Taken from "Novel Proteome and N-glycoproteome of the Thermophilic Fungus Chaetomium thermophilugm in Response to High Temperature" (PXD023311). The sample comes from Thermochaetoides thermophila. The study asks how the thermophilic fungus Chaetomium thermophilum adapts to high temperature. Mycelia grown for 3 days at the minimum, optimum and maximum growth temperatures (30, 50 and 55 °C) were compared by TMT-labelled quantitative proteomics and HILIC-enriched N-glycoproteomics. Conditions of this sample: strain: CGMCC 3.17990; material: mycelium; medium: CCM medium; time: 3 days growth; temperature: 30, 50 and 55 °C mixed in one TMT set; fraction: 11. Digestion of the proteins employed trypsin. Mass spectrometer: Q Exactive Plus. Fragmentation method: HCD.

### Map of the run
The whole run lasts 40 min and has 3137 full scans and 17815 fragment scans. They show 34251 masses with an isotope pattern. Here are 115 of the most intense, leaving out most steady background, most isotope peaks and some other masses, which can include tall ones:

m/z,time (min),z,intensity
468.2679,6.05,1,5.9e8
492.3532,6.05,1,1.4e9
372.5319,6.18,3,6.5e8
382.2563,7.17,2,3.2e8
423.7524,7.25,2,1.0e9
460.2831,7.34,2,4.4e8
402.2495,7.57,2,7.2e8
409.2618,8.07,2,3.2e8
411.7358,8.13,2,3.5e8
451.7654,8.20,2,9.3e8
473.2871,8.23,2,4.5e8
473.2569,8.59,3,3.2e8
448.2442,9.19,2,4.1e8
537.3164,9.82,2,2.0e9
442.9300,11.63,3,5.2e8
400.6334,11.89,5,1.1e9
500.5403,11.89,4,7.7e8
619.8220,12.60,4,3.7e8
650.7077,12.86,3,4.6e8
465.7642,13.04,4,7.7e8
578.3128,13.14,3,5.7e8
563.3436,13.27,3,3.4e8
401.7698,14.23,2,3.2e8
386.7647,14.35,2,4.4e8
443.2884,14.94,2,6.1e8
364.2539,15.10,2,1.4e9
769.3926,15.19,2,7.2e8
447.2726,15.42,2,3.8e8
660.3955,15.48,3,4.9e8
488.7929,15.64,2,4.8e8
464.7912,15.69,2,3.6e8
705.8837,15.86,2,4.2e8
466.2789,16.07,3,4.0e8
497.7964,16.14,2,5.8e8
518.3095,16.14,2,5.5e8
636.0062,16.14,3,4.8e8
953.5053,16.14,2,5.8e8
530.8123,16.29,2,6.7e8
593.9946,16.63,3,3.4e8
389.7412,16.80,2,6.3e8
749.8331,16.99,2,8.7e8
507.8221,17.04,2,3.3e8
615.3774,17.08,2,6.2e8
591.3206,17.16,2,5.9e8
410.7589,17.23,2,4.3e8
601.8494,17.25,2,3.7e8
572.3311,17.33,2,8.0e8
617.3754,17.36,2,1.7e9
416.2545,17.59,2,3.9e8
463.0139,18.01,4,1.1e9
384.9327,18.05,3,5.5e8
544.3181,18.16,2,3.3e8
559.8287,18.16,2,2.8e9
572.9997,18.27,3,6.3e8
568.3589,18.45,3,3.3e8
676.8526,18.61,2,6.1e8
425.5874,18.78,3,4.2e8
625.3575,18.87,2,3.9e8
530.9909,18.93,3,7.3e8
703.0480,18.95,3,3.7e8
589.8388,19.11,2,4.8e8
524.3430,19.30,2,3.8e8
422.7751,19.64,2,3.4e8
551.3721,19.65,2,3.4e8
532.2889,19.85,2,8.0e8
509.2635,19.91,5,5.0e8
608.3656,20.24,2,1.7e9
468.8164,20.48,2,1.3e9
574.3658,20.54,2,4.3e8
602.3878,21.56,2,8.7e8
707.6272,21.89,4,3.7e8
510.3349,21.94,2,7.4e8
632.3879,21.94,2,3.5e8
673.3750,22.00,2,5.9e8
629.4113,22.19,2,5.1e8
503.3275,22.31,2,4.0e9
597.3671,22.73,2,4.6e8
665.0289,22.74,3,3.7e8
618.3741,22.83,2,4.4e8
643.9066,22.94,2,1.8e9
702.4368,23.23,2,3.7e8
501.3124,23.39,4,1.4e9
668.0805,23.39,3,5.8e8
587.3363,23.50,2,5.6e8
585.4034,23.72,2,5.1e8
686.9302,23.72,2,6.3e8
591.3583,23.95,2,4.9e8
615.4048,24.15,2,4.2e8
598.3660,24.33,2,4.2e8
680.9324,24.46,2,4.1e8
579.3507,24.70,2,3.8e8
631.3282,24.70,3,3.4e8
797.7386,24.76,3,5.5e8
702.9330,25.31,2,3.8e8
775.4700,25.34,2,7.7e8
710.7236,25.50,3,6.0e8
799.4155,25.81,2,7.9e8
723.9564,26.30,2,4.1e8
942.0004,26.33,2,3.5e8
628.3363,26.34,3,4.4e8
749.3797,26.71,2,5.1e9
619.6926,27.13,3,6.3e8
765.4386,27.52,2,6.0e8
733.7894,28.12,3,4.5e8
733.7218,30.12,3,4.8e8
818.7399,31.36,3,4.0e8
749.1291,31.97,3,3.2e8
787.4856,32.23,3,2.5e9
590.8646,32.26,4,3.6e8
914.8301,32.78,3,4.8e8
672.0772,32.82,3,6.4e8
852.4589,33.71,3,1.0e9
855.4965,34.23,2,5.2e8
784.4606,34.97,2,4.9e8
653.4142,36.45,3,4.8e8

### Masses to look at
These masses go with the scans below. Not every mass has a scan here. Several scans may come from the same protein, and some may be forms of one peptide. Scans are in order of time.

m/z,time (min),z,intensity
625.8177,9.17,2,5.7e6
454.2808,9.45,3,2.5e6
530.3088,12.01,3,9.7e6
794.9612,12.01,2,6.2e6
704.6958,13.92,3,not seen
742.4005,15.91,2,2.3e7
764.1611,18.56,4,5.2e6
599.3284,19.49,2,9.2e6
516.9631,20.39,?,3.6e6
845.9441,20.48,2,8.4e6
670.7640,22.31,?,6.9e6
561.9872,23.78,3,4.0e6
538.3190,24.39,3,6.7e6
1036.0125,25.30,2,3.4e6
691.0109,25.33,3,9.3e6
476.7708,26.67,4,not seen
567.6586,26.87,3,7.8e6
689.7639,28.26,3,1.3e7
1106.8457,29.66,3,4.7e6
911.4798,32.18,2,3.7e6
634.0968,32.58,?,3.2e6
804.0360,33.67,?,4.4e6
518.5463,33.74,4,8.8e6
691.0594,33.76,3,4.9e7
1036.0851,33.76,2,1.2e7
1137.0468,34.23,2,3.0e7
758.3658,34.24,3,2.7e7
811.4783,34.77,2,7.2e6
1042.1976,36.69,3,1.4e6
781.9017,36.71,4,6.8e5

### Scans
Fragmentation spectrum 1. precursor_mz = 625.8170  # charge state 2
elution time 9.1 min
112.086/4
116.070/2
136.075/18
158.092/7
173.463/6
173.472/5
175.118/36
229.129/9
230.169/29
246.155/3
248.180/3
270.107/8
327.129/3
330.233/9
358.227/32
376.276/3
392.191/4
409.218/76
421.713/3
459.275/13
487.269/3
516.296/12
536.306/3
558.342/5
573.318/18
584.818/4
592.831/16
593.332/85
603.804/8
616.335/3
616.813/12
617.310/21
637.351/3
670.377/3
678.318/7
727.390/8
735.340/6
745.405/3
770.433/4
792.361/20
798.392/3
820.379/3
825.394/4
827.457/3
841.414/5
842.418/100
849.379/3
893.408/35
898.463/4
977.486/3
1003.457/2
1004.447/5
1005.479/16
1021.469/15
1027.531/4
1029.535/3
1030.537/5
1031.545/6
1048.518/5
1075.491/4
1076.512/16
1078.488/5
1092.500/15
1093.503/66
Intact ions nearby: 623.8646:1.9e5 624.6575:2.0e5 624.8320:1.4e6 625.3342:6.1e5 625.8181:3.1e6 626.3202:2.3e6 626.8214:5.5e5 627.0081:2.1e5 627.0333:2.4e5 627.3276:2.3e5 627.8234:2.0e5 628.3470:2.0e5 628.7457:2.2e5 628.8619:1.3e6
Hits:
1. (tmt)-QTGGPGDYAR 0.99
Source protein: Elongation factor G, mitochondrial (MEF1, G0SBX5, Chaetomium thermophilum)
Matched peaks: 175.118 = y1 +R, 246.155 = y2 +A, 409.218 = y3 +Y, 678.318 = y6 +PGD, 735.340 = y7 +G, 792.361 = y8 +G, 893.408 = y9 +T, 358.227 = b1 +(tmt)-Q, 459.275 = b2 +T, 516.296 = b3 +G, 573.318 = b4 +G, 727.390 = b6 +PG, 842.418 = b7 +D, 1005.479 = b8 +Y, 1076.512 = b9 +A, 158.092 = y1-NH3, 229.129 = y2-NH3, 392.191 = y3-NH3, 825.394 = b7-NH3, 330.233 = a1, 977.486 = a8, 1048.518 = a9, 616.813 = precursor-H2O^2, 617.310 = precursor-NH3^2, 270.107 = int(PGD), 327.129 = int(GPGD), 112.086 = Imm-R-NH3, 136.075 = Imm-Y, 230.169 = cleaved tag

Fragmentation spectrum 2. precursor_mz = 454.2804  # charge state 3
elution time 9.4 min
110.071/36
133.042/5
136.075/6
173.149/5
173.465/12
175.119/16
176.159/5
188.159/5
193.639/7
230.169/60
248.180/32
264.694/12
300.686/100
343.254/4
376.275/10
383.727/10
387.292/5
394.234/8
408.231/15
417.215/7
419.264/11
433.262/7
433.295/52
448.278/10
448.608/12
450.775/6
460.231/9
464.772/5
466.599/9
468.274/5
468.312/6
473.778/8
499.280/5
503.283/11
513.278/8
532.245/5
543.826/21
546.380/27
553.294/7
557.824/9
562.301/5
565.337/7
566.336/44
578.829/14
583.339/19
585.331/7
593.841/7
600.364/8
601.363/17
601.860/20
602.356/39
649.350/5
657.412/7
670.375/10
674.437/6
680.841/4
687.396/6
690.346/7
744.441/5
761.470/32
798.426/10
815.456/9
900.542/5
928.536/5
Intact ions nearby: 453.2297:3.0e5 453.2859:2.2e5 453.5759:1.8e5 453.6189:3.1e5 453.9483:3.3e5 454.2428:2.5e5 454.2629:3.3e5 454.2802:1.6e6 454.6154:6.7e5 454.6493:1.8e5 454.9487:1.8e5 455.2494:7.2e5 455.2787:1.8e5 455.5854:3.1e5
Hits:
1. (tmt)-GWTLQLGK(tmt) 0.40
Source protein: Uncharacterized protein (CTHT_0060650, G0SF34, Chaetomium thermophilum), if the peptide is right
Matched peaks: 376.275 = y1 +K(tmt), 433.295 = y2 +G, 546.380 = y3 +L, 674.437 = y4 +Q, 687.396 = b4, 815.456 = b5 +Q, 928.536 = b6 +L, 657.412 = y4-NH3, 798.426 = b5-NH3, 900.542 = a6, 448.278 = precursor-H2O^3, 448.608 = precursor-NH3^3, 230.169 = cleaved tag

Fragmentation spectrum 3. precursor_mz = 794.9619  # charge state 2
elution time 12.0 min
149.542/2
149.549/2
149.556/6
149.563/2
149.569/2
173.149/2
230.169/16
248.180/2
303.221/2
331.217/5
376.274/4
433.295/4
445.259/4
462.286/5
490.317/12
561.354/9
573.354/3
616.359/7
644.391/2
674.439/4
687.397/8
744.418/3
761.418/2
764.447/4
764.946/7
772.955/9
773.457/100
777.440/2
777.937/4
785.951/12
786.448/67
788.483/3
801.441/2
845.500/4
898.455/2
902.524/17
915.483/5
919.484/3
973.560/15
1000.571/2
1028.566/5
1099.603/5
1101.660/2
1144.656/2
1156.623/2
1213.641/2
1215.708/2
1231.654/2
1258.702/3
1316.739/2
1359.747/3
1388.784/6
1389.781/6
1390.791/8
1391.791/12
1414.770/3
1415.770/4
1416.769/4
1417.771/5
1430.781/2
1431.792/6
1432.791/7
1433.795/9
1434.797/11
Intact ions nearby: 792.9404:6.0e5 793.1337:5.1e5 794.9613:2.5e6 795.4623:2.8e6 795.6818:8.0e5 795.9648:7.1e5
Hits:
1. (tmt)-VMPGDSVIAGGK(tmt) 0.90
Source protein: 5-methyltetrahydropteroyltriglutamate-homocysteine S-methyltransferase-like protein (CTHT_0007760, G0RYS8, Chaetomium thermophilum)
Matched peaks: 376.274 = y1 +K(tmt), 433.295 = y2 +G, 490.317 = y3 +G, 561.354 = y4 +A, 674.439 = y5 +I, 915.483 = b7, 1028.566 = b8 +I, 1099.603 = b9 +A, 1156.623 = b10 +G, 1213.641 = b11 +G, 1000.571 = a8, 785.951 = precursor-H2O^2, 786.448 = precursor-NH3^2, 230.169 = cleaved tag

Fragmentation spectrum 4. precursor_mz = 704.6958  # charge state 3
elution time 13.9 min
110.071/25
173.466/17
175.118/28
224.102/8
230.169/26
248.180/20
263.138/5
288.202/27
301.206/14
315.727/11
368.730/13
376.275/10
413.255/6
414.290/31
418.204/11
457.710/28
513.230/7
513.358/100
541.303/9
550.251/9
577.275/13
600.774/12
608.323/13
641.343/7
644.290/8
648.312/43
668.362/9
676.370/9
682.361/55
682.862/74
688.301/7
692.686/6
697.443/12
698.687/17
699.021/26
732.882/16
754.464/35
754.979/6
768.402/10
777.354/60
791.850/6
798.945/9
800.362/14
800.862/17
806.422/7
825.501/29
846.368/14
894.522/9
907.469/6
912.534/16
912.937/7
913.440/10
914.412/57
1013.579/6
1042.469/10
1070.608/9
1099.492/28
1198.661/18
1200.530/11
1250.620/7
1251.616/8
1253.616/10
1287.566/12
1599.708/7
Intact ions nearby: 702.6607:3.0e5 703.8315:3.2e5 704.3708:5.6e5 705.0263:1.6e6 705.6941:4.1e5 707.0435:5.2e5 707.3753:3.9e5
Hits:
1. (tmt)-AIVPSGASTGQHEAC(cam)ELR 0.99
Source protein: Enolase (CTHT_0067300, G0SGR6, Chaetomium thermophilum)
Matched peaks: 175.118 = y1 +R, 288.202 = y2 +L, 577.275 = y4 +C(cam)E, 648.312 = y5 +A, 777.354 = y6 +E, 914.412 = y7 +H, 457.710 = y7^2, 1042.469 = y8 +Q, 1099.492 = y9 +G, 550.251 = y9^2, 1200.530 = y10 +T, 600.774 = y10^2, 1287.566 = y11 +S, 644.290 = y11^2, 1599.708 = y15, 800.362 = y15^2, 301.206 = b1 +(tmt)-A, 414.290 = b2 +I, 513.358 = b3 +V, 697.443 = b5 +PS, 754.464 = b6 +G, 825.501 = b7 +A, 912.534 = b8 +S, 1013.579 = b9 +T, 1070.608 = b10 +G, 1198.661 = b11 +Q, 668.362 = b12^2 +H, 732.882 = b13^2 +E, 768.402 = b14^2 +A, 912.937 = b16^2 +C(cam)E, 513.230 = y8-NH3^2, 791.850 = y15-NH3^2, 894.522 = b8-H2O, 698.687 = precursor-H2O^3, 699.021 = precursor-NH3^3, 110.071 = Imm-H, 230.169 = cleaved tag, 800.862 = y15^2 iso1, 913.440 = b16^2 iso1

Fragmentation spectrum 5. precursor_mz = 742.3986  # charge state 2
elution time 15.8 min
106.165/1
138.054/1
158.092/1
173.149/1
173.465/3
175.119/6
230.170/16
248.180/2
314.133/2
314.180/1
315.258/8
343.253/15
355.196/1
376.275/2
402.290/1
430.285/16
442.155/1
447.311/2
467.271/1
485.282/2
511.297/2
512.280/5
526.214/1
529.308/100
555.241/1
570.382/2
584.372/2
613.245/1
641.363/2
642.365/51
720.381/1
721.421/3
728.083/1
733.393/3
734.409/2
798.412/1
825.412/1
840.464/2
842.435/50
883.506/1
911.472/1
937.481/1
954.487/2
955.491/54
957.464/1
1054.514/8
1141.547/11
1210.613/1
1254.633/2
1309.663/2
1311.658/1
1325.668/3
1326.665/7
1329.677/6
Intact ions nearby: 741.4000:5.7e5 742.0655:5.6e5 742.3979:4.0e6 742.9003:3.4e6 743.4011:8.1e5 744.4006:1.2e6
Hits:
1. (tmt)-ISPDPTDPTGVR 0.99
Source protein: Anthranilate phosphoribosyltransferase-like protein (CTHT_0034800, G0S6G1, Chaetomium thermophilum)
Matched peaks: 175.119 = y1 +R, 529.308 = y5, 842.435 = y8 +PTD, 957.464 = y9 +D, 1054.514 = y10 +P, 1141.547 = y11 +S, 343.253 = b1 +(tmt)-I, 430.285 = b2 +S, 642.365 = b4 +PD, 840.464 = b6 +PT, 955.491 = b7 +D, 1210.613 = b10 +PTG, 158.092 = y1-NH3, 314.180 = y3-NH3, 511.297 = y5-H2O, 512.280 = y5-NH3, 825.412 = y8-NH3, 937.481 = b7-H2O, 315.258 = a1, 402.290 = a2, 733.393 = precursor-H2O^2, 314.133 = int(DPT), 355.196 = int(PTGV), 526.214 = int(PDPTD), 230.170 = cleaved tag

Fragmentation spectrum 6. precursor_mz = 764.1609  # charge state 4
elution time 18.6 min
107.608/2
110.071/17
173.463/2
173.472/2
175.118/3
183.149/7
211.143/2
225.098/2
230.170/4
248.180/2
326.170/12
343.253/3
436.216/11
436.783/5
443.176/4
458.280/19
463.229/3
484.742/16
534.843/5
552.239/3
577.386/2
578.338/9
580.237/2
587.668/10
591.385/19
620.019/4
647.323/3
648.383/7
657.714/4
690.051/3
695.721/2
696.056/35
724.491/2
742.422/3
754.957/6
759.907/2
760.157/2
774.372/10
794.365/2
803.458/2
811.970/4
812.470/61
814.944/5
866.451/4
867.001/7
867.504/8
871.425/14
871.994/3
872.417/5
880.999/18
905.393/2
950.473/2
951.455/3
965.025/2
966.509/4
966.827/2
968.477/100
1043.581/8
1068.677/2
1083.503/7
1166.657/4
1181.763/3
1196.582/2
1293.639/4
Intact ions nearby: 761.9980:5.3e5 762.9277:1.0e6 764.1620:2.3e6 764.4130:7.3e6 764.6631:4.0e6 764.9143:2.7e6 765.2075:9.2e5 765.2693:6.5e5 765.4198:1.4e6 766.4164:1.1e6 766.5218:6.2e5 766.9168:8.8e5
Hits:
1. (tmt)-LN(deam)GK(tmt)PVLPTEDHPIDPPPNTSAER 0.99
Source protein: Nuclear protein localization protein 4 (CTHT_0009420, G0S0B4, Chaetomium thermophilum)
Matched peaks: 175.118 = y1 +R, 774.372 = y7, 871.425 = y8 +P, 436.216 = y8^2, 968.477 = y9 +P, 484.742 = y9^2, 1083.503 = y10 +D, 1196.582 = y11 +I, 1293.639 = y12 +P, 647.323 = y12^2, 343.253 = b1 +(tmt)-L, 458.280 = b2 +N(deam), 436.783 = b4^2 +GK(tmt), 1068.677 = b6 +PV, 534.843 = b6^2, 1181.763 = b7 +L, 591.385 = b7^2, 754.957 = b10^2 +PTE, 812.470 = b11^2 +D, 880.999 = b12^2 +H, 587.668 = b12^3, 620.019 = b13^3 +P, 657.714 = b14^3 +I, 1043.581 = b15^2 +D, 696.056 = b15^3, 950.473 = y9-H2O, 951.455 = y9-NH3, 803.458 = b11-H2O^2, 871.994 = b12-H2O^2, 759.907 = precursor-NH3^4, 183.149 = int(LP-CO), 211.143 = int(LP), 326.170 = int(PID), 443.176 = int(PTED), 463.229 = int(DHPI), 580.237 = int(PTEDH), 110.071 = Imm-H, 230.170 = cleaved tag, 760.157 = precursor-NH3^4 iso1

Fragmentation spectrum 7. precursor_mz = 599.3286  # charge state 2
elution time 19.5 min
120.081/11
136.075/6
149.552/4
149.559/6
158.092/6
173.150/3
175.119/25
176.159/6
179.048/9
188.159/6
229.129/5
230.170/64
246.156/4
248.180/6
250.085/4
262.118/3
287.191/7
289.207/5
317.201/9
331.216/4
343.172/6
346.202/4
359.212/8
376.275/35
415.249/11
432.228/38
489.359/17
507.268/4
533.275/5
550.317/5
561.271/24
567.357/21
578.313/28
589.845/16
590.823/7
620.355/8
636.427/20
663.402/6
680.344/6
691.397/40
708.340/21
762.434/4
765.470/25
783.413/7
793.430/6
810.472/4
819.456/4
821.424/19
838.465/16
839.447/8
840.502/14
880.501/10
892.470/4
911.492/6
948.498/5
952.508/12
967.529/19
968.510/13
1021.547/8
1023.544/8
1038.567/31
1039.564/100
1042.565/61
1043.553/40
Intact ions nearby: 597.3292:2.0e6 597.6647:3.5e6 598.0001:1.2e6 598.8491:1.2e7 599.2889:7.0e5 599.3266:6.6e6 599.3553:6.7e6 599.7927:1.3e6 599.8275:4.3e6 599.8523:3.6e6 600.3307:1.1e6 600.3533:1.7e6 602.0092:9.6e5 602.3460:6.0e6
Hits:
1. (tmt)-GQYLFNAR 0.99
Source protein: Elongation factor G, mitochondrial (MEF1, G0SBX5, Chaetomium thermophilum)
Matched peaks: 175.119 = y1 +R, 246.156 = y2 +A, 507.268 = y4 +FN, 620.355 = y5 +L, 783.413 = y6 +Y, 287.191 = b1 +(tmt)-G, 415.249 = b2 +Q, 578.313 = b3 +Y, 691.397 = b4 +L, 838.465 = b5 +F, 952.508 = b6 +N, 1023.544 = b7 +A, 158.092 = y1-NH3, 229.129 = y2-NH3, 343.172 = y3-NH3, 550.317 = a3, 663.402 = a4, 810.472 = a5, 590.823 = precursor-NH3^2, 120.081 = Imm-F, 136.075 = Imm-Y, 230.170 = cleaved tag

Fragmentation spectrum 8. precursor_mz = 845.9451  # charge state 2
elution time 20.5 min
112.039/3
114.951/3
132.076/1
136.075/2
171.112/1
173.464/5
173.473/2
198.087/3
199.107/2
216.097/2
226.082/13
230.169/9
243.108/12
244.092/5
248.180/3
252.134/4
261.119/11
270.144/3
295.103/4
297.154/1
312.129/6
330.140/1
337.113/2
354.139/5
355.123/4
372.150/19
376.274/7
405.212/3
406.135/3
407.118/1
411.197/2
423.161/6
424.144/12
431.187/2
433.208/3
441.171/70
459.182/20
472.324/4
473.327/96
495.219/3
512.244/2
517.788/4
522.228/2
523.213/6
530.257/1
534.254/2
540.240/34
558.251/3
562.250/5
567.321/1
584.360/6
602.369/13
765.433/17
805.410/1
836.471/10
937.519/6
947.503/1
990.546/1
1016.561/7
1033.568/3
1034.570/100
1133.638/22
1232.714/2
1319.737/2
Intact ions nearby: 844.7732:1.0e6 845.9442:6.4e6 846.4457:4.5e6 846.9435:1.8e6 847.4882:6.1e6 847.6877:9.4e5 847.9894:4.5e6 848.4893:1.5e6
Hits:
1. (ac)-SNQSVVPTAYEPK(tmt) 0.99
Source protein: NADP-dependent oxidoreductase domain-containing protein (CTHT_0073980, G0SI00, Chaetomium thermophilum)
Matched peaks: 376.274 = y1 +K(tmt), 473.327 = y2 +P, 602.369 = y3 +E, 765.433 = y4 +Y, 836.471 = y5 +A, 937.519 = y6 +T, 1034.570 = y7 +P, 517.788 = y7^2, 1133.638 = y8 +V, 567.321 = y8^2, 1232.714 = y9 +V, 1319.737 = y10 +S, 244.092 = b2 +(ac)-SN, 372.150 = b3 +Q, 459.182 = b4 +S, 558.251 = b5 +V, 584.360 = y3-H2O, 1016.561 = y7-H2O, 226.082 = b2-H2O, 354.139 = b3-H2O, 355.123 = b3-NH3, 441.171 = b4-H2O, 540.240 = b5-H2O, 216.097 = a2, 431.187 = a4, 530.257 = a5, 171.112 = int(PT-CO), 199.107 = int(PT), 243.108 = int(NQ), 252.134 = int(PTA-H2O), 270.144 = int(PTA), 312.129 = int(NQS-H2O), 330.140 = int(NQS), 433.208 = int(PTAY), 562.250 = int(PTAYE), 136.075 = Imm-Y, 230.169 = cleaved tag

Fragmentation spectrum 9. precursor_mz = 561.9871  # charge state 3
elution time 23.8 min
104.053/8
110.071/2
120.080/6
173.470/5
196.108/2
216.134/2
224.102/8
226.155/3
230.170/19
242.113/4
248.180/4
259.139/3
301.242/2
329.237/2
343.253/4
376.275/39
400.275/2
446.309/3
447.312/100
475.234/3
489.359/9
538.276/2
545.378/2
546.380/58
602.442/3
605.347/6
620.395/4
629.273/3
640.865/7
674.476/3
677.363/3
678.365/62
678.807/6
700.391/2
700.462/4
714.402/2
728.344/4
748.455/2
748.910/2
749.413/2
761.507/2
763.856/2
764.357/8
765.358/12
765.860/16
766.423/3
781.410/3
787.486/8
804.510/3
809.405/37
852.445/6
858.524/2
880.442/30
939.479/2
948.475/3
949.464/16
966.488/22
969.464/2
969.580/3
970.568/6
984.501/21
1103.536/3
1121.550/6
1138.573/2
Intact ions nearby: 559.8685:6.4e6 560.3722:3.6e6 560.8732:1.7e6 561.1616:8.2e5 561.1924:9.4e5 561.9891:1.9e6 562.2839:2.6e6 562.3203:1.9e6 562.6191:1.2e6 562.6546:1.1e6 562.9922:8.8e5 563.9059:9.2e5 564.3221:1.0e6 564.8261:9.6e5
Hits: unknown

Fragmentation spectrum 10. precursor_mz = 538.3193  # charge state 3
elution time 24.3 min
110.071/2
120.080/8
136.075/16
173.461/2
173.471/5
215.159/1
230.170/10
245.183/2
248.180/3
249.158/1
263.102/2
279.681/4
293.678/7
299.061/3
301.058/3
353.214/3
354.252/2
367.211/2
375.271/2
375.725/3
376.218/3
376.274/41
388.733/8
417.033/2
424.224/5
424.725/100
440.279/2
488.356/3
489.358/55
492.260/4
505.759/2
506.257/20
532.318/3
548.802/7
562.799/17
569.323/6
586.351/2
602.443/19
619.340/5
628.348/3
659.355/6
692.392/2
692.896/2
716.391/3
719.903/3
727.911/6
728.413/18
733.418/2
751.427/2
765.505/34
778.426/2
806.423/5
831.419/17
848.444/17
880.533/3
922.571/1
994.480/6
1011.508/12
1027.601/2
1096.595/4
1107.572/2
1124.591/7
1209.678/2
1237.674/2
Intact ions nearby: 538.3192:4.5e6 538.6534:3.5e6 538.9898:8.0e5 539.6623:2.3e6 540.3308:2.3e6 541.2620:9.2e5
Hits:
1. (tmt)-RAEFDYLLK(tmt) 0.99
Source protein: Elongation factor G, mitochondrial (MEF1, G0SBX5, Chaetomium thermophilum)
Matched peaks: 376.274 = y1 +K(tmt), 489.358 = y2 +L, 245.183 = y2^2, 602.443 = y3 +L, 765.505 = y4 +Y, 880.533 = y5 +D, 1027.601 = y6 +F, 586.351 = b3 +(tmt)-RAE, 293.678 = b3^2, 733.418 = b4 +F, 367.211 = b4^2, 848.444 = b5 +D, 424.725 = b5^2, 1011.508 = b6 +Y, 506.257 = b6^2, 1124.591 = b7 +L, 562.799 = b7^2, 1237.674 = b8 +L, 619.340 = b8^2, 1209.678 = y8-H2O, 440.279 = b2-NH3, 569.323 = b3-NH3, 716.391 = b4-NH3, 831.419 = b5-NH3, 994.480 = b6-NH3, 1107.572 = b7-NH3, 1096.595 = a7, 532.318 = precursor-H2O^3, 263.102 = int(FD), 120.080 = Imm-F, 136.075 = Imm-Y, 230.170 = cleaved tag

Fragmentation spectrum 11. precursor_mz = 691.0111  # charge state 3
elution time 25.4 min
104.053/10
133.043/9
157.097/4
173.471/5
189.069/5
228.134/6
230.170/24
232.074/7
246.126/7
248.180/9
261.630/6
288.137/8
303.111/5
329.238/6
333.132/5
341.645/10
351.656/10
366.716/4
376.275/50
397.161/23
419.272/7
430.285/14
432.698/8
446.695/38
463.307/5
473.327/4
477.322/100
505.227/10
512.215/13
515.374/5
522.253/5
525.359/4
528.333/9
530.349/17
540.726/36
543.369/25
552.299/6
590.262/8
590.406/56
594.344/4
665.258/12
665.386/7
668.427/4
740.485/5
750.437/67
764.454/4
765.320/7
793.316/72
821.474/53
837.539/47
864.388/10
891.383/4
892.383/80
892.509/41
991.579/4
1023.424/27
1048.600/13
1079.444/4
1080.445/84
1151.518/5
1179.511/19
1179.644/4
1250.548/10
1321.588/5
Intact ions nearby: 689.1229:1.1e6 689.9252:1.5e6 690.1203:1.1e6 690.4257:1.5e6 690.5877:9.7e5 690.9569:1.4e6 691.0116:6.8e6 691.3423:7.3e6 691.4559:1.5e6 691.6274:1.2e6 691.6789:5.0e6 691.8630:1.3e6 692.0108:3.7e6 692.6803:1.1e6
Hits:
1. (tmt)-DC(cam)C(cam)QVMGVAAC(cam)LTK(tmt) 0.99
Source protein: Putative mRNA transport regulator (Mtr10) protein (CTHT_0038270, G0S8J1, Chaetomium thermophilum)
Matched peaks: 376.275 = y1 +K(tmt), 477.322 = y2 +T, 590.406 = y3 +L, 750.437 = y4 +C(cam), 821.474 = y5 +A, 892.509 = y6 +A, 991.579 = y7 +V, 1048.600 = y8 +G, 1179.644 = y9 +M, 505.227 = b2 +(tmt)-DC(cam), 665.258 = b3 +C(cam), 793.316 = b4 +Q, 892.383 = b5 +V, 1023.424 = b6 +M, 1080.445 = b7 +G, 1179.511 = b8 +V, 1250.548 = b9 +A, 1321.588 = b10 +A, 366.716 = y4-H2O^2, 765.320 = a4, 864.388 = a5, 1151.518 = a8, 157.097 = int(GV), 189.069 = int(MG), 228.134 = int(QV), 232.074 = int(AC(cam)), 288.137 = int(VMG), 303.111 = int(AAC(cam)), 104.053 = Imm-M, 133.043 = Imm-C(cam), 230.170 = cleaved tag
Likely also present: (tmt)-VTIPPLPGK(tmt), 2+, precursor 690.45. Ions: 430.285 = b2, 530.349 = y3, 543.369 = b3, 740.485 = y5, 837.539 = y6

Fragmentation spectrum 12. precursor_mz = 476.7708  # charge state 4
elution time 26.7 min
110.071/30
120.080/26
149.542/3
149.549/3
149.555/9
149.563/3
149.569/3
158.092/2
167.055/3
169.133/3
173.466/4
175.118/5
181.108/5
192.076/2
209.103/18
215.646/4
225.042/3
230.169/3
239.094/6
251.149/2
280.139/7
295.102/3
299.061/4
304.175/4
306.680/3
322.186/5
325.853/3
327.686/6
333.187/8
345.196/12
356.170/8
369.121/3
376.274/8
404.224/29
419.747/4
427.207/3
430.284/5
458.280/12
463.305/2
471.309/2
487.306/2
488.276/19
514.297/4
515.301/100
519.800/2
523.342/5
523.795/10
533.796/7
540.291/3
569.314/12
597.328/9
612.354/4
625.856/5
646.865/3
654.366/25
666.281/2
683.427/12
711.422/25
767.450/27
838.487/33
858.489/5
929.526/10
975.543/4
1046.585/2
Hits:
1. (tmt)-DIGPVFAHALHLAGTR 0.99
Source protein: Anthranilate phosphoribosyltransferase-like protein (CTHT_0034800, G0S6G1, Chaetomium thermophilum)
Matched peaks: 175.118 = y1 +R, 333.187 = y3 +GT, 404.224 = y4 +A, 654.366 = y6 +HL, 327.686 = y6^2, 767.450 = y7 +L, 838.487 = y8 +A, 419.747 = y8^2, 975.543 = y9 +H, 488.276 = y9^2, 325.853 = y9^3, 1046.585 = y10 +A, 523.795 = y10^2, 597.328 = y11^2 +F, 646.865 = y12^2 +V, 345.196 = b1 +(tmt)-D, 458.280 = b2 +I, 515.301 = b3 +G, 612.354 = b4 +P, 711.422 = b5 +V, 858.489 = b6 +F, 929.526 = b7 +A, 533.796 = b8^2 +H, 569.314 = b9^2 +A, 625.856 = b10^2 +L, 158.092 = y1-NH3, 430.284 = a2, 487.306 = a3, 683.427 = a5, 181.108 = int(AH-CO), 209.103 = int(AH), 251.149 = int(LH), 280.139 = int(AHA), 322.186 = int(HAL), 356.170 = int(FAH), 427.207 = int(FAHA), 110.071 = Imm-H, 120.080 = Imm-F, 230.169 = cleaved tag

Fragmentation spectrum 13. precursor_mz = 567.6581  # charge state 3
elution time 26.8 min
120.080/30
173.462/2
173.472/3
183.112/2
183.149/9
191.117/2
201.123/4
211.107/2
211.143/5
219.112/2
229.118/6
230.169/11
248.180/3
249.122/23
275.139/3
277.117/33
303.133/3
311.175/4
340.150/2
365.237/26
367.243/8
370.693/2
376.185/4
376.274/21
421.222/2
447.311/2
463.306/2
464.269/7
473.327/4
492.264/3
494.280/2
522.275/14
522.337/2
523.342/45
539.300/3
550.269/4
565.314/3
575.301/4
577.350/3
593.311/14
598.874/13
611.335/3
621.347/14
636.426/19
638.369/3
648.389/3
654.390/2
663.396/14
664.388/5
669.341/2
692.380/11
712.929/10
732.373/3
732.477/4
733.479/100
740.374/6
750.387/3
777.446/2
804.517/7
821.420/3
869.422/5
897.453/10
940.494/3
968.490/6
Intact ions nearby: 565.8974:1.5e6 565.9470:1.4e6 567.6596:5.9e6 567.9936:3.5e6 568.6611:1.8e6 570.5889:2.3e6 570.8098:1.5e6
Hits:
1. (tmt)-FEVEYAPLFK(tmt) 0.95
Source protein: NADP-dependent oxidoreductase domain-containing protein (CTHT_0073980, G0SI00, Chaetomium thermophilum)
Matched peaks: 376.274 = y1 +K(tmt), 523.342 = y2 +F, 636.426 = y3 +L, 733.479 = y4 +P, 367.243 = y4^2, 804.517 = y5 +A, 897.453 = b5, 968.490 = b6 +A, 577.350 = a3, 940.494 = a6, 183.149 = int(PL-CO), 201.123 = int(EV-CO), 211.107 = int(EV-H2O), 211.143 = int(PL), 229.118 = int(EV), 120.080 = Imm-F, 230.169 = cleaved tag

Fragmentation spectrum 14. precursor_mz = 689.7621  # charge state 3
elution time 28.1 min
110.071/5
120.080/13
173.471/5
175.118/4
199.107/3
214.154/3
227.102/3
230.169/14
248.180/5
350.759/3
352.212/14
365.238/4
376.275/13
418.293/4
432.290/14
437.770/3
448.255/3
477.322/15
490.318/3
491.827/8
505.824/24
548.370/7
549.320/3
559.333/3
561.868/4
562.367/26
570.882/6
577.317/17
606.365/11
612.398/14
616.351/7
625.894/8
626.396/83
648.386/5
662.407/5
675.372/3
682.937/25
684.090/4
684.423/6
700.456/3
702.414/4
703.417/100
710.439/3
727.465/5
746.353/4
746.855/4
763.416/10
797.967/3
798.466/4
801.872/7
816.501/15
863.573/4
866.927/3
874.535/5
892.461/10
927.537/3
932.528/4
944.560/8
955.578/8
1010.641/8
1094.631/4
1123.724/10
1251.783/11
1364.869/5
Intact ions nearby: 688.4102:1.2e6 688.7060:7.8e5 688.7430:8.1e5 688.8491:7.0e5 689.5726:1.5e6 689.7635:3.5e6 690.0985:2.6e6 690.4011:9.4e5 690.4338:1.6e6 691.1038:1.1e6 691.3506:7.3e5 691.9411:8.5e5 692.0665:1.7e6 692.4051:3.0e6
Hits:
1. (tmt)-K(tmt)LYFIQLPETK(tmt) 0.99
Source protein: Cleavage and polyadenylation specificity factor subunit 5 (CTHT_0025930, G0S693, Chaetomium thermophilum)
Matched peaks: 376.275 = y1 +K(tmt), 477.322 = y2 +T, 606.365 = y3 +E, 703.417 = y4 +P, 352.212 = y4^2, 816.501 = y5 +L, 944.560 = y6 +Q, 350.759 = b2^2 +(tmt)-K(tmt)L, 863.573 = b3 +Y, 432.290 = b3^2, 1010.641 = b4 +F, 505.824 = b4^2, 1123.724 = b5 +I, 562.367 = b5^2, 1251.783 = b6 +Q, 626.396 = b6^2, 1364.869 = b7 +L, 682.937 = b7^2, 927.537 = y6-NH3, 684.090 = precursor-NH3^3, 199.107 = int(PE-CO), 227.102 = int(PE), 120.080 = Imm-F, 230.169 = cleaved tag, 684.423 = precursor-NH3^3 iso1

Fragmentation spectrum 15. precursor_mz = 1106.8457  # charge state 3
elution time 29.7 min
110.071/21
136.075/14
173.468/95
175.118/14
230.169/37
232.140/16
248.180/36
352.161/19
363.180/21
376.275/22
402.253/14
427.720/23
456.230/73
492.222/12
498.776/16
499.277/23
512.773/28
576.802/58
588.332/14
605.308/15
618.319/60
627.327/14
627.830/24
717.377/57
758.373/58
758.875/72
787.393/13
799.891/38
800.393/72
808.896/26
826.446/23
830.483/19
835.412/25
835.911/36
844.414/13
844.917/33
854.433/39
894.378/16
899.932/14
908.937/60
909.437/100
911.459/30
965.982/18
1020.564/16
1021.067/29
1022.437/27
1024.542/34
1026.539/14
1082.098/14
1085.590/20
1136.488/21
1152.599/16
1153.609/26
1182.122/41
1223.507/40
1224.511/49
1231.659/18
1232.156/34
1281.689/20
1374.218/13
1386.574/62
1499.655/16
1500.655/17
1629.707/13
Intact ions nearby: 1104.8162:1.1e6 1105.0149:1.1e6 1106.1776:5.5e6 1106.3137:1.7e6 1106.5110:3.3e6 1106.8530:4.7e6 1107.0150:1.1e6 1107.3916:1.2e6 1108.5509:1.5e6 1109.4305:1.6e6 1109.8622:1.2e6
Hits:
1. (tmt)-TAWEHGIQTFDTAEIYSNGAC(cam)EIEMGR as its M+3 isotope 0.99
Source protein: NADP-dependent oxidoreductase domain-containing protein (CTHT_0073980, G0SI00, Chaetomium thermophilum)
Matched peaks: 175.118 = y1 +R, 232.140 = y2 +G, 363.180 = y3 +M, 492.222 = y4 +E, 605.308 = y5 +I, 894.378 = y7 +C(cam)E, 1022.437 = y9 +GA, 1136.488 = y10 +N, 1223.507 = y11 +S, 1386.574 = y12 +Y, 1499.655 = y13 +I, 402.253 = b2 +(tmt)-TA, 588.332 = b3 +W, 717.377 = b4 +E, 854.433 = b5 +H, 427.720 = b5^2, 911.459 = b6 +G, 456.230 = b6^2, 1024.542 = b7 +I, 512.773 = b7^2, 1152.599 = b8 +Q, 576.802 = b8^2, 627.327 = b9^2 +T, 758.373 = b11^2 +FD, 808.896 = b12^2 +T, 844.414 = b13^2 +A, 908.937 = b14^2 +E, 618.319 = b9-H2O^2, 799.891 = b12-H2O^2, 835.412 = b13-H2O^2, 899.932 = b14-H2O^2, 110.071 = Imm-H, 136.075 = Imm-Y, 230.169 = cleaved tag, 627.830 = b9^2 iso1, 758.875 = b11^2 iso1, 800.393 = b12-H2O^2 iso1, 835.911 = b13-H2O^2 iso1, 844.917 = b13^2 iso1, 909.437 = b14^2 iso1, 1153.609 = b8 iso1, 1224.511 = y11 iso1, 1500.655 = y13 iso1

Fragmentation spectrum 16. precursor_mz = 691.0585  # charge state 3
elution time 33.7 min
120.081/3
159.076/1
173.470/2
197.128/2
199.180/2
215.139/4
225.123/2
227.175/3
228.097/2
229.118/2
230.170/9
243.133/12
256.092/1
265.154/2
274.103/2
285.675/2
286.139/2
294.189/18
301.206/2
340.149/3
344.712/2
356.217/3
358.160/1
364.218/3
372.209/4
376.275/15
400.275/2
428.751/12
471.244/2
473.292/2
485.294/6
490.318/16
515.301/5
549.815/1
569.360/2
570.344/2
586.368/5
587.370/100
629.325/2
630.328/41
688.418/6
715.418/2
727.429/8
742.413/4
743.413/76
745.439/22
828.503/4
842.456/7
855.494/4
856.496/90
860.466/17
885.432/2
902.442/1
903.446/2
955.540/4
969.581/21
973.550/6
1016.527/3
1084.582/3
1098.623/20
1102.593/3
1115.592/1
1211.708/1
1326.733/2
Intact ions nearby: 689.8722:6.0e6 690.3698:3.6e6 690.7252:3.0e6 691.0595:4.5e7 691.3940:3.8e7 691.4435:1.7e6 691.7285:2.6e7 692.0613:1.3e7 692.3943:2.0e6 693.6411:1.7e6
Hits:
1. (tmt)-AVDDILLELDGTPNK(tmt) 0.99
Source protein: Enolase (CTHT_0067300, G0SGR6, Chaetomium thermophilum)
Matched peaks: 376.275 = y1 +K(tmt), 490.318 = y2 +N, 587.370 = y3 +P, 294.189 = y3^2, 688.418 = y4 +T, 344.712 = y4^2, 745.439 = y5 +G, 860.466 = y6 +D, 973.550 = y7 +L, 1102.593 = y8 +E, 301.206 = b1 +(tmt)-A, 400.275 = b2 +V, 515.301 = b3 +D, 630.328 = b4 +D, 743.413 = b5 +I, 856.496 = b6 +L, 969.581 = b7 +L, 1098.623 = b8 +E, 1211.708 = b9 +L, 1326.733 = b10 +D, 473.292 = y2-NH3, 569.360 = y3-H2O, 570.344 = y3-NH3, 285.675 = y3-NH3^2, 727.429 = y5-H2O, 364.218 = y5-H2O^2, 842.456 = y6-H2O, 955.540 = y7-H2O, 1084.582 = y8-H2O, 715.418 = a5, 828.503 = a6, 159.076 = int(GT), 199.180 = int(IL-CO), 215.139 = int(LE-CO), 225.123 = int(LE-H2O), 227.175 = int(IL), 229.118 = int(DI), 243.133 = int(LE), 256.092 = int(DGT-H2O), 274.103 = int(DGT), 286.139 = int(LDG), 340.149 = int(ELD-H2O), 356.217 = int(LLE), 358.160 = int(ELD), 471.244 = int(LELD), 230.170 = cleaved tag

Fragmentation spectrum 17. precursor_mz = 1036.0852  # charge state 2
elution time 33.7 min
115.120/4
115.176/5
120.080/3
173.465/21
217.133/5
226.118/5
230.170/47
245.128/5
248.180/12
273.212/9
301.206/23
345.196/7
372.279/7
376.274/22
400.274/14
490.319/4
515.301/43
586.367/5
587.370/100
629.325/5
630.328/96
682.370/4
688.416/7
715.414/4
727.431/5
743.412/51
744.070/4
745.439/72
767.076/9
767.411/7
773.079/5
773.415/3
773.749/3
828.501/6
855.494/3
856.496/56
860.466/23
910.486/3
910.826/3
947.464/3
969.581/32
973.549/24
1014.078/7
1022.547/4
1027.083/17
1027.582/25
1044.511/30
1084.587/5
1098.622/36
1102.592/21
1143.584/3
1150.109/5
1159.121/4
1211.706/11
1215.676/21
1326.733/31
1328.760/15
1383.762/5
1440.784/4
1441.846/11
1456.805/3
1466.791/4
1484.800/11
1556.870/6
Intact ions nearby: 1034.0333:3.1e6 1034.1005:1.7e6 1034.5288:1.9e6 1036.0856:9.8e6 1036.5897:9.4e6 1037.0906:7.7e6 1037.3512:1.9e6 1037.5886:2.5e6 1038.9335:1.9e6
Same neutral mass as scan 16, at another charge and at about the same time. Recurring here: scan 16's y1, y2, y3, y4, y5, y6, y7 and y8.
Hits:
1. (tmt)-AVDDILLELDGTPNK(tmt) 0.99
Source protein: Enolase (CTHT_0067300, G0SGR6, Chaetomium thermophilum)
Matched peaks: 376.274 = y1 +K(tmt), 490.319 = y2 +N, 587.370 = y3 +P, 688.416 = y4 +T, 745.439 = y5 +G, 860.466 = y6 +D, 973.549 = y7 +L, 1102.592 = y8 +E, 1215.676 = y9 +L, 1328.760 = y10 +L, 1441.846 = y11 +I, 1556.870 = y12 +D, 301.206 = b1 +(tmt)-A, 400.274 = b2 +V, 515.301 = b3 +D, 630.328 = b4 +D, 743.412 = b5 +I, 856.496 = b6 +L, 969.581 = b7 +L, 1098.622 = b8 +E, 1211.706 = b9 +L, 1326.733 = b10 +D, 1383.762 = b11 +G, 1484.800 = b12 +T, 727.431 = y5-H2O, 1084.587 = y8-H2O, 1466.791 = b12-H2O, 273.212 = a1, 372.279 = a2, 715.414 = a5, 828.501 = a6, 1456.805 = a12, 1027.083 = precursor-H2O^2, 1027.582 = precursor-NH3^2, 230.170 = cleaved tag

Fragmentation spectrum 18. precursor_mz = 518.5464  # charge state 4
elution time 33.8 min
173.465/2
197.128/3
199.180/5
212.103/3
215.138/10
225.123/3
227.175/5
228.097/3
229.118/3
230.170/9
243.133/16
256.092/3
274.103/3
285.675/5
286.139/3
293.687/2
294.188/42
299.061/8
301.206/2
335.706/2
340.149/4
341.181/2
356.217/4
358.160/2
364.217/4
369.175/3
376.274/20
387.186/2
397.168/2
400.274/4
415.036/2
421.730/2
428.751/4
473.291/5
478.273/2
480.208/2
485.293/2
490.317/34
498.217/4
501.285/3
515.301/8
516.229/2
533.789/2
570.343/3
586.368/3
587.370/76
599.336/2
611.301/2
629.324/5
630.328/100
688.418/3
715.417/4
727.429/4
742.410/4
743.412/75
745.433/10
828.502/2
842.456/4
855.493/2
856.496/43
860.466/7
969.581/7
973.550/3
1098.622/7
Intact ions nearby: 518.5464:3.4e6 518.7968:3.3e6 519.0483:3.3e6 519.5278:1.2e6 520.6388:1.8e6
Same neutral mass as scan 17, at another charge and at about the same time. Recurring here: that scan's b8, y1, y2, y3, y4, y5, y6 and y7.
Hits:
1. (tmt)-AVDDILLELDGTPNK(tmt) 0.99
Source protein: Enolase (CTHT_0067300, G0SGR6, Chaetomium thermophilum)
Matched peaks: 376.274 = y1 +K(tmt), 490.317 = y2 +N, 587.370 = y3 +P, 294.188 = y3^2, 688.418 = y4 +T, 745.433 = y5 +G, 860.466 = y6 +D, 973.550 = y7 +L, 301.206 = b1 +(tmt)-A, 400.274 = b2 +V, 515.301 = b3 +D, 630.328 = b4 +D, 743.412 = b5 +I, 856.496 = b6 +L, 969.581 = b7 +L, 1098.622 = b8 +E, 473.291 = y2-NH3, 570.343 = y3-NH3, 285.675 = y3-NH3^2, 335.706 = y4-H2O^2, 727.429 = y5-H2O, 364.217 = y5-H2O^2, 842.456 = y6-H2O, 421.730 = y6-H2O^2, 478.273 = y7-H2O^2, 599.336 = y9-H2O^2, 715.417 = a5, 828.502 = a6, 199.180 = int(IL-CO), 212.103 = int(PN), 215.138 = int(LE-CO), 225.123 = int(LE-H2O), 227.175 = int(IL), 229.118 = int(DI), 243.133 = int(LE), 256.092 = int(DGT-H2O), 274.103 = int(DGT), 286.139 = int(LDG), 340.149 = int(ELD-H2O), 356.217 = int(LLE), 358.160 = int(ELD), 387.186 = int(LDGT), 230.170 = cleaved tag

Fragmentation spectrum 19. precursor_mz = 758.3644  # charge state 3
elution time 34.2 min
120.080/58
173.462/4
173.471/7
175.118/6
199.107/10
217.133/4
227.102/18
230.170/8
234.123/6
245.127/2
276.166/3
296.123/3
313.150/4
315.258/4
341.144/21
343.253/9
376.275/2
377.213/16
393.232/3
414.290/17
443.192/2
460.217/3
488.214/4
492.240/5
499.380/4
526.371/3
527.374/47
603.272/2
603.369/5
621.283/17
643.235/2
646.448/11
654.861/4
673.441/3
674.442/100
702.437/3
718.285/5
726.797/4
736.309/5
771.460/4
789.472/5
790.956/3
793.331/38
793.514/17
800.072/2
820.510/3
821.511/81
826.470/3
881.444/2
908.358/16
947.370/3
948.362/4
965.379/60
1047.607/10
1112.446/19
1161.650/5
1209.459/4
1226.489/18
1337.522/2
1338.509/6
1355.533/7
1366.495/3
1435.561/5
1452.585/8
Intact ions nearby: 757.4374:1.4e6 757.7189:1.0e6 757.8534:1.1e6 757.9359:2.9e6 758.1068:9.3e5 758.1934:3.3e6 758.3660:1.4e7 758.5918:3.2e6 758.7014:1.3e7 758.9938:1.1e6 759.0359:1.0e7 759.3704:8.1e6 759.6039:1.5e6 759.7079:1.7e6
Hits:
1. (tmt)-IALFFPENFGDGDEDTTR 0.99
Source protein: PITH domain-containing protein (CTHT_0002510, G0RZC8, Chaetomium thermophilum)
Matched peaks: 175.118 = y1 +R, 276.166 = y2 +T, 377.213 = y3 +T, 492.240 = y4 +D, 621.283 = y5 +E, 736.309 = y6 +D, 793.331 = y7 +G, 908.358 = y8 +D, 965.379 = y9 +G, 1112.446 = y10 +F, 1226.489 = y11 +N, 1355.533 = y12 +E, 1452.585 = y13 +P, 726.797 = y13^2, 343.253 = b1 +(tmt)-I, 414.290 = b2 +A, 527.374 = b3 +L, 674.442 = b4 +F, 821.511 = b5 +F, 1047.607 = b7 +PE, 1161.650 = b8 +N, 603.272 = y5-H2O, 947.370 = y9-H2O, 1209.459 = y11-NH3, 1337.522 = y12-H2O, 1338.509 = y12-NH3, 1435.561 = y13-NH3, 718.285 = y13-NH3^2, 315.258 = a1, 499.380 = a3, 646.448 = a4, 793.514 = a5, 199.107 = int(PE-CO), 217.133 = int(FP-CO), 227.102 = int(PE), 245.127 = int(FP), 341.144 = int(PEN), 488.214 = int(FPEN), 120.080 = Imm-F, 230.170 = cleaved tag

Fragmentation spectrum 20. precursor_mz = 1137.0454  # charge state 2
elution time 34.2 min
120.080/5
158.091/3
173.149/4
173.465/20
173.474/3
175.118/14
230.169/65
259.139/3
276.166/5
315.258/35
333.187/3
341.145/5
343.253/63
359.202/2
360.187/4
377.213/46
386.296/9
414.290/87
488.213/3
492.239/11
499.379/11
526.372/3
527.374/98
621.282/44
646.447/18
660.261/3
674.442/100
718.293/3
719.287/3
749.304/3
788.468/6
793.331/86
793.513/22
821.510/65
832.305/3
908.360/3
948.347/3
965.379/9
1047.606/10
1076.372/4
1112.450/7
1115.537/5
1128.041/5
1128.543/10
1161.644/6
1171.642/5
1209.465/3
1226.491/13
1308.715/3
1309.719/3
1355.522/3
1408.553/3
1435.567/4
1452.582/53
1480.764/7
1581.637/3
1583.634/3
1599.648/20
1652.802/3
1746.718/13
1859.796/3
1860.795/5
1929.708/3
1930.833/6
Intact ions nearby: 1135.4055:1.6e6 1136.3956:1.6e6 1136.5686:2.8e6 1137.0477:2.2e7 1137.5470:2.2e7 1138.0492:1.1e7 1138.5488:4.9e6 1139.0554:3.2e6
The same neutral mass as scan 19, at another charge and at about the same time. Shared peaks include scan 19's y5, y7, y8, y9, y10, y11, y12 and y13.
Hits:
1. (tmt)-IALFFPENFGDGDEDTTR 0.99
Source protein: PITH domain-containing protein (CTHT_0002510, G0RZC8, Chaetomium thermophilum)
Matched peaks: 175.118 = y1 +R, 276.166 = y2 +T, 377.213 = y3 +T, 492.239 = y4 +D, 621.282 = y5 +E, 793.331 = y7 +GD, 908.360 = y8 +D, 965.379 = y9 +G, 1112.450 = y10 +F, 1226.491 = y11 +N, 1355.522 = y12 +E, 1452.582 = y13 +P, 1599.648 = y14 +F, 1746.718 = y15 +F, 1859.796 = y16 +L, 1930.833 = y17 +A, 343.253 = b1 +(tmt)-I, 414.290 = b2 +A, 527.374 = b3 +L, 674.442 = b4 +F, 821.510 = b5 +F, 1047.606 = b7 +PE, 1161.644 = b8 +N, 1308.715 = b9 +F, 1480.764 = b11 +GD, 1652.802 = b13 +GD, 158.091 = y1-NH3, 259.139 = y2-NH3, 359.202 = y3-H2O, 360.187 = y3-NH3, 718.293 = y6-H2O, 719.287 = y6-NH3, 948.347 = y9-NH3, 1209.465 = y11-NH3, 1435.567 = y13-NH3, 1581.637 = y14-H2O, 315.258 = a1, 386.296 = a2, 499.379 = a3, 646.447 = a4, 793.513 = a5, 1128.041 = precursor-H2O^2, 1128.543 = precursor-NH3^2, 341.145 = int(PEN), 488.213 = int(FPEN), 660.261 = int(PENFGD), 120.080 = Imm-F, 230.169 = cleaved tag, 1309.719 = b9 iso1, 1860.795 = y16 iso1

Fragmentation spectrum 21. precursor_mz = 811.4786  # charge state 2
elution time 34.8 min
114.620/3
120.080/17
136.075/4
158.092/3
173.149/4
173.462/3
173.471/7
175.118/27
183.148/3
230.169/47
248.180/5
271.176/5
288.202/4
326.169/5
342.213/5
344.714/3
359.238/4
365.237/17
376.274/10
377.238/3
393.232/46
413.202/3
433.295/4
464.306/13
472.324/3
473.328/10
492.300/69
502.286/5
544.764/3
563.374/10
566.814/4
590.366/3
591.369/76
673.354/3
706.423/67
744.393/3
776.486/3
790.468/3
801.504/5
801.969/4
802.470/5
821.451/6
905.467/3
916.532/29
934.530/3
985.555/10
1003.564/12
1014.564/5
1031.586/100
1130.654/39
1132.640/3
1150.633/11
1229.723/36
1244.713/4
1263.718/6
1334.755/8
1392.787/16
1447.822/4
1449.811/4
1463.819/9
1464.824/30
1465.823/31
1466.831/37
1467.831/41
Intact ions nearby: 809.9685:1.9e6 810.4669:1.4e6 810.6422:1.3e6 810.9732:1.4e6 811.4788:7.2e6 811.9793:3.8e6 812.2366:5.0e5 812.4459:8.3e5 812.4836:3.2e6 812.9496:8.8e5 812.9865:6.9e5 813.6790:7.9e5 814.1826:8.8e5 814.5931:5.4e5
Hits:
1. (tmt)-YVVPLDSFLALR 0.99
Source protein: Hypercellular protein hypA-like protein (CTHT_0028180, G0S7H7, Chaetomium thermophilum)
Matched peaks: 175.118 = y1 +R, 288.202 = y2 +L, 359.238 = y3 +A, 472.324 = y4 +L, 706.423 = y6 +SF, 821.451 = y7 +D, 934.530 = y8 +L, 1031.586 = y9 +P, 1130.654 = y10 +V, 1229.723 = y11 +V, 393.232 = b1 +(tmt)-Y, 492.300 = b2 +V, 591.369 = b3 +V, 801.504 = b5 +PL, 916.532 = b6 +D, 1003.564 = b7 +S, 1150.633 = b8 +F, 1263.718 = b9 +L, 1334.755 = b10 +A, 158.092 = y1-NH3, 271.176 = y2-NH3, 342.213 = y3-NH3, 344.714 = y6-H2O^2, 1014.564 = y9-NH3, 985.555 = b7-H2O, 365.237 = a1, 464.306 = a2, 563.374 = a3, 802.470 = precursor-H2O^2, 326.169 = int(PLD), 413.202 = int(PLDS), 673.354 = int(PLDSFL), 120.080 = Imm-F, 136.075 = Imm-Y, 230.169 = cleaved tag

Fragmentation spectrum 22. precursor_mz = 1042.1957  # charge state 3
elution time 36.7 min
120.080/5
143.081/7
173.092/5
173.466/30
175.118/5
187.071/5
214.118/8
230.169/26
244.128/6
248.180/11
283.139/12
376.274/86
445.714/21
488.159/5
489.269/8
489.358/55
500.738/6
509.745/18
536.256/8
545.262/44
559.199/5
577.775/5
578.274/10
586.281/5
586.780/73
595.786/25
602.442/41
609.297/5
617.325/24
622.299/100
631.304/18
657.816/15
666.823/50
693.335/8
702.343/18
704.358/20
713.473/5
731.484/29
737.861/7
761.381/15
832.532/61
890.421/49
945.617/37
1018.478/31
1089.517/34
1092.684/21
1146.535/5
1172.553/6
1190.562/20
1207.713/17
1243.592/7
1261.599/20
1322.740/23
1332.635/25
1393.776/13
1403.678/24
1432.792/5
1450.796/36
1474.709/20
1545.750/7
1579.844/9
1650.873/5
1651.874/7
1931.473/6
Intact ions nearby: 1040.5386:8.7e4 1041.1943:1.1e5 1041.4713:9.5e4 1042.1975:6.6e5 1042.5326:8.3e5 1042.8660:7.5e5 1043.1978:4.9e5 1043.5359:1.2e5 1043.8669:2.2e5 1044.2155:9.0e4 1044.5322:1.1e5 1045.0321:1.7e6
Hits:
1. (tmt)-MQQSGEQATAAAAAEGADDFLTELLK(tmt) 0.99
Source protein: Uncharacterized protein (CTHT_0063150, G0SEB4, Chaetomium thermophilum)
Matched peaks: 376.274 = y1 +K(tmt), 489.358 = y2 +L, 602.442 = y3 +L, 731.484 = y4 +E, 832.532 = y5 +T, 945.617 = y6 +L, 1092.684 = y7 +F, 1207.713 = y8 +D, 1322.740 = y9 +D, 1393.776 = y10 +A, 1450.796 = y11 +G, 1579.844 = y12 +E, 1650.873 = y13 +A, 489.269 = b2 +(tmt)-MQ, 617.325 = b3 +Q, 704.358 = b4 +S, 761.381 = b5 +G, 890.421 = b6 +E, 1018.478 = b7 +Q, 1089.517 = b8 +A, 1190.562 = b9 +T, 1261.599 = b10 +A, 1332.635 = b11 +A, 1403.678 = b12 +A, 1474.709 = b13 +A, 1545.750 = b14 +A, 713.473 = y4-H2O, 1432.792 = y11-H2O, 1172.553 = b9-H2O, 1243.592 = b10-H2O, 143.081 = int(AA), 173.092 = int(AT), 187.071 = int(GE), 214.118 = int(AAA), 244.128 = int(ATA), 120.080 = Imm-F, 230.169 = cleaved tag, 1651.874 = y13 iso1

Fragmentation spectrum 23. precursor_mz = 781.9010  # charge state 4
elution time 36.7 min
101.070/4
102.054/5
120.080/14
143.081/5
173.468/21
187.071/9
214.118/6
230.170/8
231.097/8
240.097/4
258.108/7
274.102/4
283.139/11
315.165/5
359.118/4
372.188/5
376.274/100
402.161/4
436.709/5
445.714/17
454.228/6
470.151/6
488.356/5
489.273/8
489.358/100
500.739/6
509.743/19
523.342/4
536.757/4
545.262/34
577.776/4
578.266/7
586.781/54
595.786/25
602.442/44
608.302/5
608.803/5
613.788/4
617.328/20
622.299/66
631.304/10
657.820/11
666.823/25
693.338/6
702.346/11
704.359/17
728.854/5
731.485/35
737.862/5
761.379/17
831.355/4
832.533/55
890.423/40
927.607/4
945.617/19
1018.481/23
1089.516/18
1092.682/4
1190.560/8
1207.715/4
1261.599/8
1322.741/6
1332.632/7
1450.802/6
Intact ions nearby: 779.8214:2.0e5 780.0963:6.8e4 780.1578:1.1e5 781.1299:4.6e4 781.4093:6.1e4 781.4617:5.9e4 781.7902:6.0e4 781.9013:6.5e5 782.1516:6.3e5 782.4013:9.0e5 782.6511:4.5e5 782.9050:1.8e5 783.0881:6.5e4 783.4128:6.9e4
Same neutral mass as scan 22, at another charge and at about the same time. The peaks in common include scan 22's y3, y4, y5, y6, y7, y8, y9 and y11.
Hits:
1. (tmt)-MQQSGEQATAAAAAEGADDFLTELLK(tmt) 0.99
Source protein: Uncharacterized protein (CTHT_0063150, G0SEB4, Chaetomium thermophilum)
Matched peaks: 376.274 = y1 +K(tmt), 489.358 = y2 +L, 602.442 = y3 +L, 731.485 = y4 +E, 832.533 = y5 +T, 945.617 = y6 +L, 1092.682 = y7 +F, 1207.715 = y8 +D, 1322.741 = y9 +D, 1450.802 = y11 +GA, 489.273 = b2 +(tmt)-MQ, 617.328 = b3 +Q, 704.359 = b4 +S, 761.379 = b5 +G, 890.423 = b6 +E, 1018.481 = b7 +Q, 1089.516 = b8 +A, 1190.560 = b9 +T, 1261.599 = b10 +A, 1332.632 = b11 +A, 927.607 = y6-H2O, 143.081 = int(AA), 187.071 = int(GE), 214.118 = int(AAA), 231.097 = int(TE), 240.097 = int(EQ-H2O), 258.108 = int(EQ), 274.102 = int(SGE), 315.165 = int(ATAA), 359.118 = int(GADD), 372.188 = int(QATA), 402.161 = int(QSGE), 101.070 = Imm-Q, 102.054 = Imm-E, 120.080 = Imm-F, 230.170 = cleaved tag

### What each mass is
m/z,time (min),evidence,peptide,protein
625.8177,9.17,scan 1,(tmt)-QTGGPGDYAR,MEF1
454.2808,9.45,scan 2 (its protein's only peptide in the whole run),(tmt)-GWTLQLGK(tmt) (only a guess),"Uncharacterized protein (G0SF34), if the peptide is right (rests on one peptide)"
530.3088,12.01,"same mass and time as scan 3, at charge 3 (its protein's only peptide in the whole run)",(tmt)-VMPGDSVIAGGK(tmt),5-methyltetrahydropteroyltriglutamate-homocysteine S-methyltransferase-like protein (G0RYS8) (rests on one peptide)
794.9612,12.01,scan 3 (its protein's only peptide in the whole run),(tmt)-VMPGDSVIAGGK(tmt),5-methyltetrahydropteroyltriglutamate-homocysteine S-methyltransferase-like protein (G0RYS8) (rests on one peptide)
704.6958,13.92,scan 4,(tmt)-AIVPSGASTGQHEAC(cam)ELR,Enolase (G0SGR6)
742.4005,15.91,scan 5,(tmt)-ISPDPTDPTGVR,Anthranilate phosphoribosyltransferase-like protein (G0S6G1)
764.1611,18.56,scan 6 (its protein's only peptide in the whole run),(tmt)-LN(deam)GK(tmt)PVLPTEDHPIDPPPNTSAER,Nuclear protein localization protein 4 (G0S0B4) (rests on one peptide)
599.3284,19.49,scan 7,(tmt)-GQYLFNAR,MEF1
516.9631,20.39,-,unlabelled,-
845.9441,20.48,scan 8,(ac)-SNQSVVPTAYEPK(tmt),NADP-dependent oxidoreductase domain-containing protein (G0SI00)
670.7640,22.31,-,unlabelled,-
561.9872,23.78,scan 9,unlabelled,-
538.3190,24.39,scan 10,(tmt)-RAEFDYLLK(tmt),MEF1
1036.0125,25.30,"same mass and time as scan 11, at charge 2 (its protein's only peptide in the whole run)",(tmt)-DC(cam)C(cam)QVMGVAAC(cam)LTK(tmt),Putative mRNA transport regulator (Mtr10) protein (G0S8J1) (rests on one peptide)
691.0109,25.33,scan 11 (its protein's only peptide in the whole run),(tmt)-DC(cam)C(cam)QVMGVAAC(cam)LTK(tmt),Putative mRNA transport regulator (Mtr10) protein (G0S8J1) (rests on one peptide)
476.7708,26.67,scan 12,(tmt)-DIGPVFAHALHLAGTR,Anthranilate phosphoribosyltransferase-like protein (G0S6G1)
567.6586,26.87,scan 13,(tmt)-FEVEYAPLFK(tmt),NADP-dependent oxidoreductase domain-containing protein (G0SI00)
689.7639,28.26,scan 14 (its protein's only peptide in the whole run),(tmt)-K(tmt)LYFIQLPETK(tmt),Cleavage and polyadenylation specificity factor subunit 5 (G0S693) (rests on one peptide)
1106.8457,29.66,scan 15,(tmt)-TAWEHGIQTFDTAEIYSNGAC(cam)EIEMGR as its M+3 isotope,NADP-dependent oxidoreductase domain-containing protein (G0SI00)
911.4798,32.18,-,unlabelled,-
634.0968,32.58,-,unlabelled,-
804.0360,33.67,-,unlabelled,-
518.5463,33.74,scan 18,(tmt)-AVDDILLELDGTPNK(tmt),Enolase (G0SGR6)
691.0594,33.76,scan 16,(tmt)-AVDDILLELDGTPNK(tmt),Enolase (G0SGR6)
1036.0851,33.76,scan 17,(tmt)-AVDDILLELDGTPNK(tmt),Enolase (G0SGR6)
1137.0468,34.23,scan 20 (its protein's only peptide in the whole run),(tmt)-IALFFPENFGDGDEDTTR,PITH domain-containing protein (G0RZC8) (rests on one peptide)
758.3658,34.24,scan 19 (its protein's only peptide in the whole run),(tmt)-IALFFPENFGDGDEDTTR,PITH domain-containing protein (G0RZC8) (rests on one peptide)
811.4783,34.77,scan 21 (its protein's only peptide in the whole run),(tmt)-YVVPLDSFLALR,Hypercellular protein hypA-like protein (G0S7H7) (rests on one peptide)
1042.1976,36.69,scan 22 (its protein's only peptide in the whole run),(tmt)-MQQSGEQATAAAAAEGADDFLTELLK(tmt),Uncharacterized protein (G0SEB4) (rests on one peptide)
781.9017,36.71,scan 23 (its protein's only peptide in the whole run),(tmt)-MQQSGEQATAAAAAEGADDFLTELLK(tmt),Uncharacterized protein (G0SEB4) (rests on one peptide)

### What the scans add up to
- Scans 1, 7 and 10: 3 peptides of Elongation factor G, mitochondrial (MEF1, G0SBX5, Chaetomium thermophilum). These scans cover residues 931-938, 1081-1089 and 1091-1100 of its 1292 residues.
- Scans 4, 16, 17 and 18: 2 peptides of Enolase (CTHT_0067300, G0SGR6, Chaetomium thermophilum). These scans cover residues 33-50 and 89-103 of its 438 residues.
- Scans 5 and 12: 2 peptides of Anthranilate phosphoribosyltransferase-like protein (CTHT_0034800, G0S6G1, Chaetomium thermophilum). These scans cover residues 247-262 and 287-298 of its 424 residues.
- Scans 8, 13 and 15: 3 peptides of NADP-dependent oxidoreductase domain-containing protein (CTHT_0073980, G0SI00, Chaetomium thermophilum). These scans cover residues 2-14, 54-80 and 207-216 of its 353 residues.